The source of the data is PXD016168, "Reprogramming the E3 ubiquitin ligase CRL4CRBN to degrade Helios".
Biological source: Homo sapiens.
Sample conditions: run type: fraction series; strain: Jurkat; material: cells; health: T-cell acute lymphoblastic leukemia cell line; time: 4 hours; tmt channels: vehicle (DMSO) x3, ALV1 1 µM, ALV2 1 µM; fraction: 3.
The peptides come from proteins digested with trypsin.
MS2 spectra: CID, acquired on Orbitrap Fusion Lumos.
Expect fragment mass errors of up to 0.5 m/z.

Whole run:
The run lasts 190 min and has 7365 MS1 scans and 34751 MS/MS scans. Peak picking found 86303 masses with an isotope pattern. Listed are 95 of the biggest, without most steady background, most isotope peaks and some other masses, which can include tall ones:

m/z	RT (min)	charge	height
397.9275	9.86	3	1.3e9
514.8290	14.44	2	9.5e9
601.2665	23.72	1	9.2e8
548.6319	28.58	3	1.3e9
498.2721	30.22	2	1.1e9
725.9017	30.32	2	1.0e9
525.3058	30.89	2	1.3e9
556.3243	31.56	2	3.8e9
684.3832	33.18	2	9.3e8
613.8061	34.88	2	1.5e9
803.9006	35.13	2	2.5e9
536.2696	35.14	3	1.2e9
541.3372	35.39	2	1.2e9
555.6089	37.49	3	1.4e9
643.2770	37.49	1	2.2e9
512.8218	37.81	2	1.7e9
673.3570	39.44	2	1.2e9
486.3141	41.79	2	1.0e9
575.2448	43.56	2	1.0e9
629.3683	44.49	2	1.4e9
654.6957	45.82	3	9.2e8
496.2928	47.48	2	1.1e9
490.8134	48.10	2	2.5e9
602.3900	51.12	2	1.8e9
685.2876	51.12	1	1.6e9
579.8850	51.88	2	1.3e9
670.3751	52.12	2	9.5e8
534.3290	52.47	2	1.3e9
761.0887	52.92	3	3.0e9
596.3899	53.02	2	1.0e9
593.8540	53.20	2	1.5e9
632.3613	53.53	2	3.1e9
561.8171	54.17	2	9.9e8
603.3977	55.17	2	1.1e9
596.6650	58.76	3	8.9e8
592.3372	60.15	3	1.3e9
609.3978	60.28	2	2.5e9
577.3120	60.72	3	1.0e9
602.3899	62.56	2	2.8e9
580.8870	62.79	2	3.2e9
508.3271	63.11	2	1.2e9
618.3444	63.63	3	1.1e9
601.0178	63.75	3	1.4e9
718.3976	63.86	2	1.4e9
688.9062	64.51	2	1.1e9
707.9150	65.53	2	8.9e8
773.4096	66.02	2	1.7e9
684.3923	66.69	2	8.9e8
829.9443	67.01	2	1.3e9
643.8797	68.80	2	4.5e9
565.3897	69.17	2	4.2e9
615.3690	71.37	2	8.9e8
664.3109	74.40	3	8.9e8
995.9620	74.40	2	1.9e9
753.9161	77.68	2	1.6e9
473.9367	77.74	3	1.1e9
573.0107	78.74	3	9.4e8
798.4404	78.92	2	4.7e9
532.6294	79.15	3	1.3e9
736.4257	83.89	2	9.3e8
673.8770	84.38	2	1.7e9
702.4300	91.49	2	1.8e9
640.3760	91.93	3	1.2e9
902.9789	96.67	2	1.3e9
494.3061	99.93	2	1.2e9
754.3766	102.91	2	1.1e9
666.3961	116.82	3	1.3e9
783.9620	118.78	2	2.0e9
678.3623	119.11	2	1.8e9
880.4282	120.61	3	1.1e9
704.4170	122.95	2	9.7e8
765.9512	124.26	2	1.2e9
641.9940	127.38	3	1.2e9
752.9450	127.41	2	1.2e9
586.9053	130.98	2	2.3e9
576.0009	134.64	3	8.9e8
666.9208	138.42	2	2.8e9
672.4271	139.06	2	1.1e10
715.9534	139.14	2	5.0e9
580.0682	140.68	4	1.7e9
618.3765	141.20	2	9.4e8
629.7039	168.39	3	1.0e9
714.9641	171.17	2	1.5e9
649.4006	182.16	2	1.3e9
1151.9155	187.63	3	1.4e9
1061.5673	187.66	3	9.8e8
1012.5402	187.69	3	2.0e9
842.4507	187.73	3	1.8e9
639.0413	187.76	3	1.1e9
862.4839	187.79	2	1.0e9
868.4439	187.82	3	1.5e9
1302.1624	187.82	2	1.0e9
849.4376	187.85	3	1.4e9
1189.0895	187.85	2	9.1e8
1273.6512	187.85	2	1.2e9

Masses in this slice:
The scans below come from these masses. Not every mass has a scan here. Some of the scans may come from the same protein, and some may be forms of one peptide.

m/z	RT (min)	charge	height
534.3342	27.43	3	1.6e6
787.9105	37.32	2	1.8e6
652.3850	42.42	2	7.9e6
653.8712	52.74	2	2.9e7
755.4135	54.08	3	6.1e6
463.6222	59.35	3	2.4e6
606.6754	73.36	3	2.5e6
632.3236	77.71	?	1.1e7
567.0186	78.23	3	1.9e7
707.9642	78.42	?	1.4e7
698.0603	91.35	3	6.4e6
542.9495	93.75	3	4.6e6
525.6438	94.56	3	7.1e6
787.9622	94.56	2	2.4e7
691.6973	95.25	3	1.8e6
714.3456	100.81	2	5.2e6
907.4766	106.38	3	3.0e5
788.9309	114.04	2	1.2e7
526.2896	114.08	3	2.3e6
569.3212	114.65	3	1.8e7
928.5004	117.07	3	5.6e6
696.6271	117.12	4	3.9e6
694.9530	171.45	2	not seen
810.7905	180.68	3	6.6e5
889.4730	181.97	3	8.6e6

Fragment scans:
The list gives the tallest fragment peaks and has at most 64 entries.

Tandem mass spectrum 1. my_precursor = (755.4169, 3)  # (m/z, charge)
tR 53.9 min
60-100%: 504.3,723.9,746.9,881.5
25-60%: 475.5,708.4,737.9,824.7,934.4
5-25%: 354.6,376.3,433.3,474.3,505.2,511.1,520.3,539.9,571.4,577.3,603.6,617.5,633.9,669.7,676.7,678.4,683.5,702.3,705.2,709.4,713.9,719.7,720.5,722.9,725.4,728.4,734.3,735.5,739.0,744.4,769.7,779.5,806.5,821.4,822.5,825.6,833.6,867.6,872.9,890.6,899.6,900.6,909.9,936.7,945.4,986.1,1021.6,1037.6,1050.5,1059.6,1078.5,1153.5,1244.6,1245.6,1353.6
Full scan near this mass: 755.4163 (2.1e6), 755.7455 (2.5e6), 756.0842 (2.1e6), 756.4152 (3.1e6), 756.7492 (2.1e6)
Labelled peaks: nothing assigned
Best candidate: none found

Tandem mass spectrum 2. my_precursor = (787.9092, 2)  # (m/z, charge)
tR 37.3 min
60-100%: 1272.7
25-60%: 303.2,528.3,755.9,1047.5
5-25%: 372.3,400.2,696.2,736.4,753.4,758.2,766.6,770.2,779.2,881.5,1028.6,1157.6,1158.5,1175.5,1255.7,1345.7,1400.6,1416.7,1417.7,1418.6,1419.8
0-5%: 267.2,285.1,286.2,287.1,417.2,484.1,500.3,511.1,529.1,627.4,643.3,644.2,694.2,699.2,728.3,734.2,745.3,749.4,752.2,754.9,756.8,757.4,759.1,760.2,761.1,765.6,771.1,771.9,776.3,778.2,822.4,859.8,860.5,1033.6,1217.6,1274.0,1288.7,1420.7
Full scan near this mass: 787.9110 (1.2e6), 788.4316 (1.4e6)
Labelled peaks: y(2) +QR 303.2, y(5) +FED 694.2, y(6) +Q 822.4, y(8) +PQ 1047.5, y(9) +Q 1175.5, y(10) +I 1288.7, b(2) +[+229.1629]-GI 400.2, b(3) +Q 528.3, b(5) +PQ 753.4, b(6) +Q 881.5, b(7) +F 1028.6, b(8) +E 1157.6, b(9) +D 1272.7, b(10) +Q 1400.6, y(2)-H2O 285.1, y(2)-NH3 286.2, b(5)-NH3 736.4, b(9)-NH3 1255.7, a(2) 372.3, a(3) 500.3, parent-H2O(2+) 779.2
Best candidate: [+229.1629]-GIQPQQFEDQR (0.99)
From: Death-inducer obliterator 1 (DIDO1, Q9BTC0)

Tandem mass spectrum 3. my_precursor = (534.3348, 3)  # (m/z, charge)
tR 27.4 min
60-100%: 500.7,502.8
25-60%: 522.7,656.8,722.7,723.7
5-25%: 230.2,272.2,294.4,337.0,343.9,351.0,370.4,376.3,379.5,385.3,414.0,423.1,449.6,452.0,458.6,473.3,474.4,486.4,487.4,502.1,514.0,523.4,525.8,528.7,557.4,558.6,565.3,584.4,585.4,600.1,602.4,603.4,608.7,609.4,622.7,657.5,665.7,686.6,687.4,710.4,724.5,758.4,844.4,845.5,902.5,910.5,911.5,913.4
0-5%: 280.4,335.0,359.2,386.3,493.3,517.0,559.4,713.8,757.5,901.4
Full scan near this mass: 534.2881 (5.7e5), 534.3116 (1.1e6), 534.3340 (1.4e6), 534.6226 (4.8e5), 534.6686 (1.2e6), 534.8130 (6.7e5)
Labelled peaks: y(1) +K[+229.1629] 376.3, y(2) +P 473.3, y(3) +E 602.4, y(6) +PSD 901.4, b(1)(2+) +[+229.1629]-K[+229.1629] 294.4, b(2)(2+) +L 351.0, b(5)(2+) +PSD 500.7, b(6)(2+) +E 565.3, y(3)-H2O 584.4, parent-H2O(3+) 528.7
Best candidate: [+229.1629]-K[+229.1629]LPSDEPK[+229.1629] (0.98)
From: Sacsin (SACS, Q9NZJ4)

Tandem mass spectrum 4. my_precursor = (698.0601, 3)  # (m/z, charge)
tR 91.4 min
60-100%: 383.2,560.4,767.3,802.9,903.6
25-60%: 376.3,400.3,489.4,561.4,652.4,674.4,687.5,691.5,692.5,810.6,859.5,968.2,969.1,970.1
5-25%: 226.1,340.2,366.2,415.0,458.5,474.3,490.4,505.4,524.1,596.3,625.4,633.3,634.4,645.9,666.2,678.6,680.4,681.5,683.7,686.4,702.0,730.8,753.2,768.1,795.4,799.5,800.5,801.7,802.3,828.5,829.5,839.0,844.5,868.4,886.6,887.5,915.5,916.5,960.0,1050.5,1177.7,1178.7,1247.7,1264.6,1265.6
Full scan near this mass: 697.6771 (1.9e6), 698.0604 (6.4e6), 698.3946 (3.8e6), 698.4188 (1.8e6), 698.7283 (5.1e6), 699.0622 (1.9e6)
Labelled peaks: y(1) +K[+229.1629] 376.3, y(2) +L 489.4, y(3) +A 560.4, y(4) +M 691.5, y(5) +H 828.5, y(5)(2+) 415.0, y(6) +S 915.5, y(6)(2+) 458.5, b(4) 686.4, b(5) +L 799.5, b(6) +S 886.6, b(8) +YQ 1177.7, b(9) +S 1264.6, b(11)(2+) +HM 767.3, b(12)(2+) +A 802.3, y(4)-NH3 674.4, y(5)-H2O 810.6, y(2)+i 490.4, y(3)+i 561.4, y(5)+i 829.5, y(6)+i 916.5
Best candidate: [+229.1629]-NITQLSYQSHMALK[+229.1629] (0.99)
From: Type II inositol 1,4,5-trisphosphate 5-phosphatase (INPP5B, P32019)

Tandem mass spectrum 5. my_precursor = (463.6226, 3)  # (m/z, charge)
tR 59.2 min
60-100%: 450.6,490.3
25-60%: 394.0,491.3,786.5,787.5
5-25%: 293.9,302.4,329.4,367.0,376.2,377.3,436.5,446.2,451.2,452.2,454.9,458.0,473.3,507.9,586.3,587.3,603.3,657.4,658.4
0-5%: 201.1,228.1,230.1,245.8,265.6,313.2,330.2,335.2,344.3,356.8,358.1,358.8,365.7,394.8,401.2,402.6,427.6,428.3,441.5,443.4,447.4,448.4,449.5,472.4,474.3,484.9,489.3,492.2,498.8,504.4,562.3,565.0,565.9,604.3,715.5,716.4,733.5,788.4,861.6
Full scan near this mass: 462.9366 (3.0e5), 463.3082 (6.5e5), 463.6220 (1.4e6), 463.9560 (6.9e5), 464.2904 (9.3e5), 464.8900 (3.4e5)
Labelled peaks: y(1) +K[+229.1629] 376.2, y(2) +N 490.3, y(3) +I 603.3, y(3)(2+) 302.4, y(6)(2+) +VAE 452.2, b(4) 586.3, b(5) +A 657.4, b(5)(2+) 329.4, b(6) +E 786.5, b(6)(2+) 394.0, b(7)(2+) +I 450.6, y(2)-NH3 473.3, parent-H2O(3+) 458.0, y(1)+i 377.3, y(2)-NH3+i 474.3
Best candidate: [+229.1629]-AVSVAEINK[+229.1629] (0.99)
From: Sacsin (SACS, Q9NZJ4)

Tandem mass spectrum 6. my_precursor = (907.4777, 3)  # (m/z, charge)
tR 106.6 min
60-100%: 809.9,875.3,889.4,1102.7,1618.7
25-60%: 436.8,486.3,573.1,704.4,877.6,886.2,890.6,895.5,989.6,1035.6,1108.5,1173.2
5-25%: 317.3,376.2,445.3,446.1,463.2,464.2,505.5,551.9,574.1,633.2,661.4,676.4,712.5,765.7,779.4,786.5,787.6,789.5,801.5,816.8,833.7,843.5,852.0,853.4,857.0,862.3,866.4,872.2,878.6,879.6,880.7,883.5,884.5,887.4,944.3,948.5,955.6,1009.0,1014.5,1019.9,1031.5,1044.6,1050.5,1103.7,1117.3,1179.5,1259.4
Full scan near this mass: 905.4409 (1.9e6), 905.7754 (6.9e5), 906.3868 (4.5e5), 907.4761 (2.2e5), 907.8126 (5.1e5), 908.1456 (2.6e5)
Labelled peaks: y(1) +K[+229.1629] 376.2, y(3)(2+) +QE 317.3, y(4) +A 704.4, y(6) +DE 948.5, y(12) 1618.7, y(12)(2+) 809.9, y(13)(2+) +L 866.4, b(4) 676.4, b(5) +L 789.5, b(7) +TV 989.6, b(8) +L 1102.7, b(8)(2+) 551.9, b(12)(2+) 779.4, b(13)(2+) +Q 843.5, b(15)(2+) +SD 944.3, b(16)(2+) +E 1009.0, b(17)(2+) +A 1044.6, b(18)(2+) +Q 1108.5, b(19)(2+) +E 1173.2, y(7) or b(17)-H2O(2+) 1035.6, b(8)+i 1103.7
Best candidate: [+229.1629]-D[-18.0106]HIVLTVLPDQDQSDEAQEK[+229.1629] (0.85)
From: Isoform 4 of Ribosomal oxygenase 2 (RIOX2, Q8IUF8-4) (or a close relative)

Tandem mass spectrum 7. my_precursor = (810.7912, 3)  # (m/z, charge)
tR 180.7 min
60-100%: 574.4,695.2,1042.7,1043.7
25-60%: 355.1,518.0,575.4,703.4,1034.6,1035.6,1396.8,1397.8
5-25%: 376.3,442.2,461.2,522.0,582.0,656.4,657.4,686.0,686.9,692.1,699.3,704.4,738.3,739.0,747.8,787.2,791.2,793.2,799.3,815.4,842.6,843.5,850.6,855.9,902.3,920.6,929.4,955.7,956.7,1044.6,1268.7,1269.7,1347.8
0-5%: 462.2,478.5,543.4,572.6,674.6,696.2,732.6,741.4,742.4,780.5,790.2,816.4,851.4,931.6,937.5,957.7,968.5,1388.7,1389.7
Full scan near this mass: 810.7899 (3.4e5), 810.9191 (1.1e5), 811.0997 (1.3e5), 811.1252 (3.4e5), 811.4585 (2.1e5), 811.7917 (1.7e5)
Labelled peaks: y(1) +K[+229.1629] 376.3, y(3) +PT 574.4, y(4) +E 703.4, y(5) +F 850.6, y(6) +S 937.5, y(7) +P 1034.6, y(7)(2+) 518.0, y(8)(2+) +Q 582.0, y(10) +PE 1388.7, y(10)(2+) 695.2, y(11)(2+) +S 738.3, b(3) +[+229.1629]-SLL 543.4, b(4) +I 656.4, b(6) +GE 842.6, b(7) +L 955.7, b(8) +S 1042.7, b(8)(2+) 522.0, b(10) +PE 1268.7, b(11) +Q 1396.8, b(13)(2+) +PS 791.2, b(15)(2+) +FE 929.4, y(6)-NH3 920.6, y(10)-H2O(2+) 686.0, b(16)-H2O(2+) 968.5, y(3)+i 575.4, b(4)+i 657.4, y(4)+i 704.4, b(7)+i 956.7, y(7)+i 1035.6, b(10)+i 1269.7, y(10)+i 1389.7
Best candidate: [+229.1629]-SLLIGELSPEQPSFEPTK[+229.1629] (0.99)
From: Acyl-CoA (8-3)-desaturase (FADS1, O60427)

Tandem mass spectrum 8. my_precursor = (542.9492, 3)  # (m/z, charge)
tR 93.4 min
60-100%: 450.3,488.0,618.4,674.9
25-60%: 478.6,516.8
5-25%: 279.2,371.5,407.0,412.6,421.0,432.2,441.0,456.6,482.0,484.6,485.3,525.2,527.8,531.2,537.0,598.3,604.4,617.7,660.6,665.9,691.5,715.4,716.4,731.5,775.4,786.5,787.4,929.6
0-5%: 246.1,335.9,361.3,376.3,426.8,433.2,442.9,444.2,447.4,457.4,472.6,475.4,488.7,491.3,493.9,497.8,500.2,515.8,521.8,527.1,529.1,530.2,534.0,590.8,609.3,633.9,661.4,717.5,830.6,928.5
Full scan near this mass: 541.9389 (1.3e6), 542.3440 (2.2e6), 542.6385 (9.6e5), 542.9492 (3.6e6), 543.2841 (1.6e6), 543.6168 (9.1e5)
Labelled peaks: y(2) +LF 279.2, y(6) 715.4, y(7)(2+) +H 426.8, y(8)(2+) +D 484.6, y(10)(2+) +VE 598.3, b(2) +[+229.1629]-SD 432.2, b(3) +V 531.2, b(4) +E 660.6, b(5) +D 775.4, b(6)(2+) +H 456.6, b(7)(2+) +S 500.2, b(9)(2+) +VH 618.4, b(9)(3+) 412.6, b(10)(2+) +L 674.9, b(10)(3+) 450.3, b(11)(2+) +L 731.5, b(11)(3+) 488.0, b(2)+i 433.2, b(4)+i 661.4
Best candidate: [+229.1629]-SDVEDHSVHLLF (0.99)
From: Thymidylate kinase (DTYMK, P23919)

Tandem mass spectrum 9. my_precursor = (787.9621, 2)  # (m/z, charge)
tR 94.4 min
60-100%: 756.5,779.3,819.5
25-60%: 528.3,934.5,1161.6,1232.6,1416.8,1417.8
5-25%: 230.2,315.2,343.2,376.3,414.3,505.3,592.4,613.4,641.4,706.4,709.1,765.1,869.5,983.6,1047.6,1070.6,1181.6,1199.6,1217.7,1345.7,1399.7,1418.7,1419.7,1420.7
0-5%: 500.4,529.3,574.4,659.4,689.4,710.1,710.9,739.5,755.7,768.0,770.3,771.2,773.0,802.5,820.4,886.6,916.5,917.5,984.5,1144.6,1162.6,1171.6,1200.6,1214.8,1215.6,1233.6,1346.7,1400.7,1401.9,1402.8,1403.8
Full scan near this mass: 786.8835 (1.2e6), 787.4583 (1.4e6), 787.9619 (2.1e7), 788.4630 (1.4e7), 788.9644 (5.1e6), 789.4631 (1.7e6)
Labelled peaks: y(1) +K[+229.1629] 376.3, y(2) +E 505.3, y(3) +S 592.4, y(4) +N 706.4, y(5) +L 819.5, y(6) +D 934.5, y(7) +L 1047.6, y(8) +N 1161.6, y(9) +A 1232.6, b(1) +[+229.1629]-L 343.2, b(2) +A 414.3, b(3) +N 528.3, b(4) +L 641.4, b(5) +D 756.5, b(6) +L 869.5, b(7) +N 983.6, b(8) +S 1070.6, b(9) +E 1199.6, y(3)-H2O 574.4, y(4)-NH3 689.4, y(5)-NH3 802.5, y(6)-H2O 916.5, y(6)-NH3 917.5, y(8)-NH3 1144.6, y(9)-NH3 1215.6, b(5)-NH3 739.5, b(9)-H2O 1181.6, a(1) 315.2, a(3) 500.4, a(4) 613.4, a(9) 1171.6, parent-H2O(2+) 779.3, b(3)+i 529.3, y(5)+i 820.4, b(7)+i 984.5, y(8)+i 1162.6, b(9)+i 1200.6, y(9)+i 1233.6
Best candidate: [+229.1629]-LANLDLNSEK[+229.1629] (0.99)
From: ATP-dependent RNA helicase DDX3Y (DDX3Y, O15523)

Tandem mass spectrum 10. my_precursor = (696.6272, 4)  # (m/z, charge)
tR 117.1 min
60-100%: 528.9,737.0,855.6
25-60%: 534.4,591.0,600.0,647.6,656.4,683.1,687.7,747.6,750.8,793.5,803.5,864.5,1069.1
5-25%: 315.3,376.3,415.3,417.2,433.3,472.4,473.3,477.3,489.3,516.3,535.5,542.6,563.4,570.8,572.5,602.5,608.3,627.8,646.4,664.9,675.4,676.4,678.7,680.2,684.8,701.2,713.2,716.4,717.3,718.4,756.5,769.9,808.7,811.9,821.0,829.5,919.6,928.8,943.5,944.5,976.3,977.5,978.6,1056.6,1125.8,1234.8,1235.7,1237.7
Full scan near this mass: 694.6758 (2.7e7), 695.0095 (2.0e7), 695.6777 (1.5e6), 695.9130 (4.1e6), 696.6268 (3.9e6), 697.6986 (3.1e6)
Labelled peaks: y(1) +K[+229.1629] 376.3, y(2) +T 477.3, y(3) +G 534.4, y(4) +I 647.6, y(6)(2+) +GE 417.2, y(8)(2+) +HL 542.6, y(9)(2+) +N[+0.9840] 600.0, y(10)(2+) +L 656.4, y(12)(2+) +EA 756.5, y(13)(2+) +E 821.0, y(14)(2+) +S 864.5, b(5) 716.4, b(6) +I 829.5, b(7) +N 943.5, b(7)(2+) 472.4, b(8) +I 1056.6, b(8)(2+) 528.9, b(12)(2+) 737.0, b(13)(2+) +L 793.5, b(15)(2+) +N[+0.9840]H 919.6, b(16)(2+) +L 976.3, b(18)(2+) +GE 1069.1, y(3)-H2O 516.3, y(11)-H2O(2+) 683.1, y(12)-H2O(2+) 747.6, y(13)-H2O(2+) 811.9, y(14)-H2O(2+) 855.6, y(3)+i 535.5, b(7)+i 944.5
Best candidate: [+229.1629]-AQTEGINISEEALN[+0.9840]HLGEIGTK[+229.1629] (0.95)
From: RuvB-like 1 (RUVBL1, Q9Y265)

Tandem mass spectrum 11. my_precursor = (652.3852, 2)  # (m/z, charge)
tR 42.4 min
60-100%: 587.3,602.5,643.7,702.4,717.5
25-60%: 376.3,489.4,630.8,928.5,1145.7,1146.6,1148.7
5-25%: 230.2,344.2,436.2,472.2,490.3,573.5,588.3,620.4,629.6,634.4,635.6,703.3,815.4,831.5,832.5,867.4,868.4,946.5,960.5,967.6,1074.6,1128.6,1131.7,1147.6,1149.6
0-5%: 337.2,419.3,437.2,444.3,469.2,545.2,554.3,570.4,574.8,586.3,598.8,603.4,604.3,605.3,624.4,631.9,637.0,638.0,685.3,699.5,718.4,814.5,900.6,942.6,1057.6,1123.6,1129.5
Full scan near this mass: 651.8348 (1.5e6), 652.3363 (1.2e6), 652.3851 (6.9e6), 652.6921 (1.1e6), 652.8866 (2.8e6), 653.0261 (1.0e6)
Labelled peaks: y(1) +K[+229.1629] 376.3, y(2) +L 489.4, y(3) +L 602.5, y(4) +D 717.5, y(5) +D 832.5, y(6) +Q 960.5, b(1) +[+229.1629]-N 344.2, b(2) +Q 472.2, b(3) +D 587.3, b(4) +D 702.4, b(5) +L 815.4, b(6) +L 928.5, y(4)-H2O 699.5, y(5)-H2O 814.5, y(6)-H2O 942.6, b(3)-NH3 570.4, b(4)-NH3 685.3, a(2) 444.3, parent-H2O(2+) 643.7, y(2)+i 490.3, b(3)+i 588.3, y(3)+i 603.4, b(4)+i 703.3, y(4)+i 718.4
Best candidate: [+229.1629]-NQDDLLK[+229.1629] (0.99)
From: Kinesin-like protein KIF20B (KIF20B, Q96Q89)

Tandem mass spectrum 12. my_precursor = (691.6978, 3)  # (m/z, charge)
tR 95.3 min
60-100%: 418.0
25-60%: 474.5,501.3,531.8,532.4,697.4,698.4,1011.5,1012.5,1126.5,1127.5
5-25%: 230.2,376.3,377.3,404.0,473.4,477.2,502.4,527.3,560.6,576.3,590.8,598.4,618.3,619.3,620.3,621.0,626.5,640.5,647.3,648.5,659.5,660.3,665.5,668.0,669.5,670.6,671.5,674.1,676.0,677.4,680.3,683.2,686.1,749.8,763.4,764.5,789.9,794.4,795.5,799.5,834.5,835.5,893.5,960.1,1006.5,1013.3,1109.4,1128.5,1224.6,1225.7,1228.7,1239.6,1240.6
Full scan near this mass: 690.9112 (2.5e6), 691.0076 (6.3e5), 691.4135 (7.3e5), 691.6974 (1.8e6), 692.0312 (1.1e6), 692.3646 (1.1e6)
Labelled peaks: y(3) +SNR 376.3, y(4) +T 477.2, y(5) +V 576.3, y(6) +A 647.3, y(7) +F 794.4, y(9) +GC[+57.0215] 1011.5, y(10) +N[+0.9840] 1126.5, y(11) +I 1239.6, y(11)(2+) 620.3, b(3) +[+229.1629]-TGL 501.3, b(4) +P 598.4, b(5) +V 697.4, b(6) +H 834.5, b(6)(2+) 418.0, b(7)(2+) +I 474.5, b(8)(2+) +N[+0.9840] 531.8, b(9)(2+) +G 560.6, b(10)(2+) +C[+57.0215] 640.5, b(12)(2+) +FA 749.8, y(10)-NH3 1109.4, b(13)-H2O(2+) 789.9, a(3) 473.4, a(5) 669.5, b(3)+i 502.4
Best candidate: [+229.1629]-TGLPVHIN[+0.9840]GC[+57.0215]FAVTSNR (0.99)
From: Sacsin (SACS, Q9NZJ4)

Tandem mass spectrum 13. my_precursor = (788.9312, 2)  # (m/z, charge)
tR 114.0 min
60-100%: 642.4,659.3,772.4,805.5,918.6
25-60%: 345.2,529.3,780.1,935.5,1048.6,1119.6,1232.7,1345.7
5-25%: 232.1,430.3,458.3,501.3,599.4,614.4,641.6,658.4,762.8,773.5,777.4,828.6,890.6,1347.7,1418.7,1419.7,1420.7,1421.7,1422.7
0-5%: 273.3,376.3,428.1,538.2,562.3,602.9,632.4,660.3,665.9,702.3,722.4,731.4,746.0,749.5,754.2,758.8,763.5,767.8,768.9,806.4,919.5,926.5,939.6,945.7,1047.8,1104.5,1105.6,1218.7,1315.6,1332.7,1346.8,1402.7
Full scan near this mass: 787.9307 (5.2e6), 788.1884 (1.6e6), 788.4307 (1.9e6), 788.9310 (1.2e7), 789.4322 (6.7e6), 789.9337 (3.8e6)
Labelled peaks: y(2) +GR 232.1, y(5) +SQD 562.3, y(6) +P 659.3, y(7) +L 772.4, y(8) +Y 935.5, y(9) +L 1048.6, y(10) +A 1119.6, y(11) +L 1232.7, b(1) +[+229.1629]-D 345.2, b(2) +L 458.3, b(3) +A 529.3, b(4) +L 642.4, b(5) +Y 805.5, b(6) +L 918.6, b(10) 1345.7, b(11) +G 1402.7, a(2) 430.3, a(3) 501.3, a(4) 614.4, a(5) 777.4, a(6) 890.6, parent-H2O(2+) 780.1, y(6)+i 660.3, y(7)+i 773.5, b(5)+i 806.4, b(6)+i 919.5, b(10)+i 1346.8
Best candidate: [+229.1629]-DLALYLPSQDGR (0.99)
From: Sacsin (SACS, Q9NZJ4)

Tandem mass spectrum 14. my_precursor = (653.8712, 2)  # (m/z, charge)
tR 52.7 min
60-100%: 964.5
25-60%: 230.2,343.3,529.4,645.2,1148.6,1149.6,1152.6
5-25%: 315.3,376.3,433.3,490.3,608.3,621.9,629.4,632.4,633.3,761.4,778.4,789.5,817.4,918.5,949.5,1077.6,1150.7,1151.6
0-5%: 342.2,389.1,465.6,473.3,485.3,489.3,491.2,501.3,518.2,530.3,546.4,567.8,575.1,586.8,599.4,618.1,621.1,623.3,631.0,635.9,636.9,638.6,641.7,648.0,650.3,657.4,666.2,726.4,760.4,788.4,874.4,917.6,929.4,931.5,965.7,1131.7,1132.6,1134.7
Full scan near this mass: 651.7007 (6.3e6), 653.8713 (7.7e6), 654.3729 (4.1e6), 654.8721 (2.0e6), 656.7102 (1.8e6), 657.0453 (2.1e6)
Labelled peaks: y(1) +K[+229.1629] 376.3, y(2) +G 433.3, y(3) +G 490.3, y(4) +C[+57.0215] 650.3, y(5) +Q 778.4, y(6) +W 964.5, b(1) +[+229.1629]-I 343.3, b(2) +W 529.4, b(3) +Q 657.4, b(4) +C[+57.0215] 817.4, b(5) +G 874.4, b(6) +G 931.5, y(3)-NH3 473.3, y(4)-H2O 632.4, y(4)-NH3 633.3, y(5)-H2O 760.4, y(5)-NH3 761.4, a(1) 315.3, a(2) 501.3, a(3) 629.4, a(4) 789.5, parent-H2O(2+) 645.2, y(3)+i 491.2, b(2)+i 530.3
Best candidate: [+229.1629]-IWQC[+57.0215]GGK[+229.1629] (0.99)
From: N-acetylgalactosaminyltransferase 7 (GALNT7, Q86SF2)

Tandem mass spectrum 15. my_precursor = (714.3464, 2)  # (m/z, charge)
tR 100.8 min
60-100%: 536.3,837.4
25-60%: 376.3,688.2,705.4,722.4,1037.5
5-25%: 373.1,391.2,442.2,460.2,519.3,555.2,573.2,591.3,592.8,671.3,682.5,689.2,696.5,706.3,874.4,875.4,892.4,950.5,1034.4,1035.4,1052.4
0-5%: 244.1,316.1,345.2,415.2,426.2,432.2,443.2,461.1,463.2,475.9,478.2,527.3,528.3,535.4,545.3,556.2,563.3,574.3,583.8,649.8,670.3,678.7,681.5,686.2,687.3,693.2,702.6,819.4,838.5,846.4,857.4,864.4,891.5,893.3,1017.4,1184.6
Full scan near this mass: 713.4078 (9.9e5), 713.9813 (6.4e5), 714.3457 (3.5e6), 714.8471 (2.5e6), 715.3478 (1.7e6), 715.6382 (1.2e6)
Labelled peaks: y(1) +K[+229.1629] 376.3, y(2) +C[+57.0215] 536.3, y(3) +W 722.4, y(4) +D 837.4, y(5) +L 950.5, y(5)(2+) 475.9, y(6) +S 1037.5, y(7) +F 1184.6, y(7)(2+) 592.8, y(8)(2+) +N 649.8, b(2) +EN 244.1, b(3) +F 391.2, b(4) +S 478.2, b(5) +L 591.3, b(7) +DW 892.4, b(8) +C[+57.0215] 1052.4, y(4)-H2O 819.4, b(3)-H2O 373.1, b(4)-H2O 460.2, b(5)-H2O 573.2, b(6)-H2O 688.2, b(7)-H2O 874.4, b(8)-H2O 1034.4, a(5) 563.3, a(7) 864.4, parent-H2O(2+) 705.4, y(4)+i 838.5, b(7)+i 893.3
Best candidate: ENFSLDWC[+57.0215]K[+229.1629] (0.99)
From: Thymidylate kinase (DTYMK, P23919)

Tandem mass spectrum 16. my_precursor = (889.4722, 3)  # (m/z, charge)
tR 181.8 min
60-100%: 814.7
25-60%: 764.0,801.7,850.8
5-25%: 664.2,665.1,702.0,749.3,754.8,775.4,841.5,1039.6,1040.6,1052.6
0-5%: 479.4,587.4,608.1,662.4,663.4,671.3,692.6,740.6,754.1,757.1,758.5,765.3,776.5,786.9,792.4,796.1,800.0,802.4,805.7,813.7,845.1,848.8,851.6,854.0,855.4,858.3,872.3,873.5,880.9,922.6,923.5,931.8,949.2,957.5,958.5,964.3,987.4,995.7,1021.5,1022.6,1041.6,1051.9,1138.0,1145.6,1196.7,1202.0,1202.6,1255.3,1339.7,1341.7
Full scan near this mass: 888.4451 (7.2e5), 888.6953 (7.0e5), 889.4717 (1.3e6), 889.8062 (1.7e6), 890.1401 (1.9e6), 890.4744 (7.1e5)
Labelled peaks: y(8) 1039.6, b(5) 957.5, b(5)(2+) 479.4, b(8)(2+) +PC[+57.0215]N 665.1, b(10)(2+) +PS 757.1, b(11)(2+) +D 814.7, b(13)(2+) +PH 931.8, b(14)(2+) +Q 995.7, b(15)(3+) +L 702.0, b(16)(3+) +W 764.0, b(17)(3+) +L 801.7, b(18)(3+) +F 850.8, b(5)+i 958.5
Best candidate: [+229.1629]-K[+229.1629]PAMAPC[+57.0215]NPSDPHQLWLFV (0.99)
From: Polypeptide N-acetylgalactosaminyltransferase 6 (GALNT6, Q8NCL4)

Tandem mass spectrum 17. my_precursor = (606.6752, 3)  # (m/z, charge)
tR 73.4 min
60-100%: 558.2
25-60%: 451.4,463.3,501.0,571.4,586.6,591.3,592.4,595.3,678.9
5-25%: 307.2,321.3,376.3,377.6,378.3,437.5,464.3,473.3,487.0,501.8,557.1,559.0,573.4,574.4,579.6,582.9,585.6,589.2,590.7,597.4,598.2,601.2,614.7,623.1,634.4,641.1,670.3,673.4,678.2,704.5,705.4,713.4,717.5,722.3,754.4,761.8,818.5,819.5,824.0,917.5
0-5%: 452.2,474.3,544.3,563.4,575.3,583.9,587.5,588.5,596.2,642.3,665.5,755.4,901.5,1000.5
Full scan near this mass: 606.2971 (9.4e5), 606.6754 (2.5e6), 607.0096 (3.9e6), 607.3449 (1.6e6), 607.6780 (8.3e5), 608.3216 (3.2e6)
Labelled peaks: y(1) +K[+229.1629] 376.3, y(2) +S 463.3, y(3) +Q 591.3, y(4) +L 704.5, y(5) +N 818.5, y(6) +V 917.5, y(8)(2+) +LF 589.2, b(3)(2+) +[+229.1629]-NC[+57.0215]H 321.3, b(4) +L 754.4, b(4)(2+) 377.6, b(5) +F 901.5, b(5)(2+) 451.4, b(6) +V 1000.5, b(6)(2+) 501.0, b(7)(2+) +N 558.2, b(8)(2+) +L 614.7, b(9)(2+) +Q 678.2, b(10)(2+) +S 722.3, y(3)-H2O 573.4, y(3)-NH3 574.4, y(2)+i 464.3, y(3)-NH3+i 575.3, y(4)+i 705.4, b(4)+i 755.4
Best candidate: [+229.1629]-NC[+57.0215]HLFVNLQSK[+229.1629] (0.99)
From: Sacsin (SACS, Q9NZJ4)

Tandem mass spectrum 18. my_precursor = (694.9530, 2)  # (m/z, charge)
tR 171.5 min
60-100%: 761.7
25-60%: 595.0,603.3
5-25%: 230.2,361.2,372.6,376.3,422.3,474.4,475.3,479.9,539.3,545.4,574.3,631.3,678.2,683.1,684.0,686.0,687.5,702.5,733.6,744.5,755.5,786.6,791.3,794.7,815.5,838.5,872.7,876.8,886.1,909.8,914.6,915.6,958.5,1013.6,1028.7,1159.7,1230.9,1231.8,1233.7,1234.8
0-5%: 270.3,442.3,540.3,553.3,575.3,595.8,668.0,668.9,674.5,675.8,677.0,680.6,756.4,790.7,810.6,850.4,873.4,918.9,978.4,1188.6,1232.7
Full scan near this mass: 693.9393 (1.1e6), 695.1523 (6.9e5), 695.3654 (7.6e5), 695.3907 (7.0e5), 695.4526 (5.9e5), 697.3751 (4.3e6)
Labelled peaks: y(1) +K[+229.1629] 376.3, y(2) +V 475.3, y(3) +V 574.3, y(4) +L 687.5, y(5) +V 786.6, y(6) +E 915.6, y(7) +L 1028.7, b(1) +[+229.1629]-M 361.2, b(2) +L 474.4, b(3) +E 603.3, b(4) +V 702.5, b(5) +L 815.5, b(6) +V 914.6, b(7) +V 1013.6, parent-H2O(2+) 686.0
Best candidate: [+229.1629]-MLEVLVVK[+229.1629] (0.99)
From: Transient receptor potential cation channel subfamily M member 2 (TRPM2, O94759)

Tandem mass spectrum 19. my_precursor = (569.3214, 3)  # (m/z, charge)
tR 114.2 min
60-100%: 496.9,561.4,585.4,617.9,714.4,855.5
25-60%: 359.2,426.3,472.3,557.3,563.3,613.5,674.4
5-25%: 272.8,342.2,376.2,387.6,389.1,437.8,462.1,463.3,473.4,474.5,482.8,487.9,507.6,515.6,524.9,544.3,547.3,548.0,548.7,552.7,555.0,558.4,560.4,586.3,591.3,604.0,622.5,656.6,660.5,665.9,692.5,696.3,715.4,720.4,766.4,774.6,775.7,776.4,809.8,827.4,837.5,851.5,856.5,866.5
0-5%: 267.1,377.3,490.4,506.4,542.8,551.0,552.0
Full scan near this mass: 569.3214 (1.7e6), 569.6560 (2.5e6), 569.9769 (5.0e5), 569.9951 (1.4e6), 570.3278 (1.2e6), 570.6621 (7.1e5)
Labelled peaks: y(3) +PSR 359.2, y(4) +I 472.3, y(5) +L 585.4, y(6) +E 714.4, y(7) +H 851.5, y(7)(2+) 426.3, b(2) +[+229.1629]-FL 490.4, b(3) +T 591.3, b(4) +T 692.5, b(5) +Y 855.5, b(6)(2+) +H 496.9, b(7)(2+) +E 561.4, b(8)(2+) +L 617.9, b(11)(2+) +IPS 766.4, y(3)-NH3 342.2, b(5)-H2O 837.5, b(9)(2+) or b(4)-H2O 674.4, y(4)+i 473.4, y(5)+i 586.3, y(6)+i 715.4, b(5)+i 856.5
Best candidate: [+229.1629]-FLTTYHELIPSR (0.99)
From: Sacsin (SACS, Q9NZJ4)

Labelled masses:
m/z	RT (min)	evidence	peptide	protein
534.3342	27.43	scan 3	[+229.1629]-K[+229.1629]LPSDEPK[+229.1629]	SACS
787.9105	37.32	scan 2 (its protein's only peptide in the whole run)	[+229.1629]-GIQPQQFEDQR	DIDO1 (rests on one peptide)
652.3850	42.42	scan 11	[+229.1629]-NQDDLLK[+229.1629]	KIF20B
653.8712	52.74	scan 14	[+229.1629]-IWQC[+57.0215]GGK[+229.1629]	GALNT7
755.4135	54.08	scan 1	unassigned	-
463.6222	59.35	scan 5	[+229.1629]-AVSVAEINK[+229.1629]	SACS
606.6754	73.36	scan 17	[+229.1629]-NC[+57.0215]HLFVNLQSK[+229.1629]	SACS
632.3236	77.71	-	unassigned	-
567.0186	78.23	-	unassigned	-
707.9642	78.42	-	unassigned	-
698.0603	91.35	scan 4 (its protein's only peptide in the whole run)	[+229.1629]-NITQLSYQSHMALK[+229.1629]	INPP5B (rests on one peptide)
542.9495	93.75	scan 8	[+229.1629]-SDVEDHSVHLLF	DTYMK
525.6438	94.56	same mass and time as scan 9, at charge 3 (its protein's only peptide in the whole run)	[+229.1629]-LANLDLNSEK[+229.1629]	DDX3Y (rests on one peptide)
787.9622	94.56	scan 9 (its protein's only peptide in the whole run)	[+229.1629]-LANLDLNSEK[+229.1629]	DDX3Y (rests on one peptide)
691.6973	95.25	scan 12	[+229.1629]-TGLPVHIN[+0.9840]GC[+57.0215]FAVTSNR	SACS
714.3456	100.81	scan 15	ENFSLDWC[+57.0215]K[+229.1629]	DTYMK
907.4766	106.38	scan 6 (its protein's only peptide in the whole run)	[+229.1629]-D[-18.0106]HIVLTVLPDQDQSDEAQEK[+229.1629]	RIOX2 (or a close relative) (rests on one peptide)
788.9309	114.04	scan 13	[+229.1629]-DLALYLPSQDGR	SACS
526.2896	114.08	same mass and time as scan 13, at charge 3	[+229.1629]-DLALYLPSQDGR	SACS
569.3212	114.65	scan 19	[+229.1629]-FLTTYHELIPSR	SACS
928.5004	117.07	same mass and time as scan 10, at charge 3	[+229.1629]-AQTEGINISEEALN[+0.9840]HLGEIGTK[+229.1629]	RUVBL1
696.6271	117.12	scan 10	[+229.1629]-AQTEGINISEEALN[+0.9840]HLGEIGTK[+229.1629]	RUVBL1
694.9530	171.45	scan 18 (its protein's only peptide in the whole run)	[+229.1629]-MLEVLVVK[+229.1629]	TRPM2 (rests on one peptide)
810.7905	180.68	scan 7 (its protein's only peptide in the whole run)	[+229.1629]-SLLIGELSPEQPSFEPTK[+229.1629]	FADS1 (rests on one peptide)
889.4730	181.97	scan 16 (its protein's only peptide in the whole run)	[+229.1629]-K[+229.1629]PAMAPC[+57.0215]NPSDPHQLWLFV	GALNT6 (rests on one peptide)

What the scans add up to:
- Scans 3, 5, 12, 13, 17 and 19: 6 peptides of Sacsin (SACS, Q9NZJ4). These scans cover residues 71-81, 1748-1755, 1880-1896, 2167-2175, 3173-3184 and 3904-3915 of its 4579 residues.
- Scans 8 and 15: 2 peptides of Thymidylate kinase (DTYMK, P23919). These scans cover residues 61-72 and 110-118 of its 212 residues.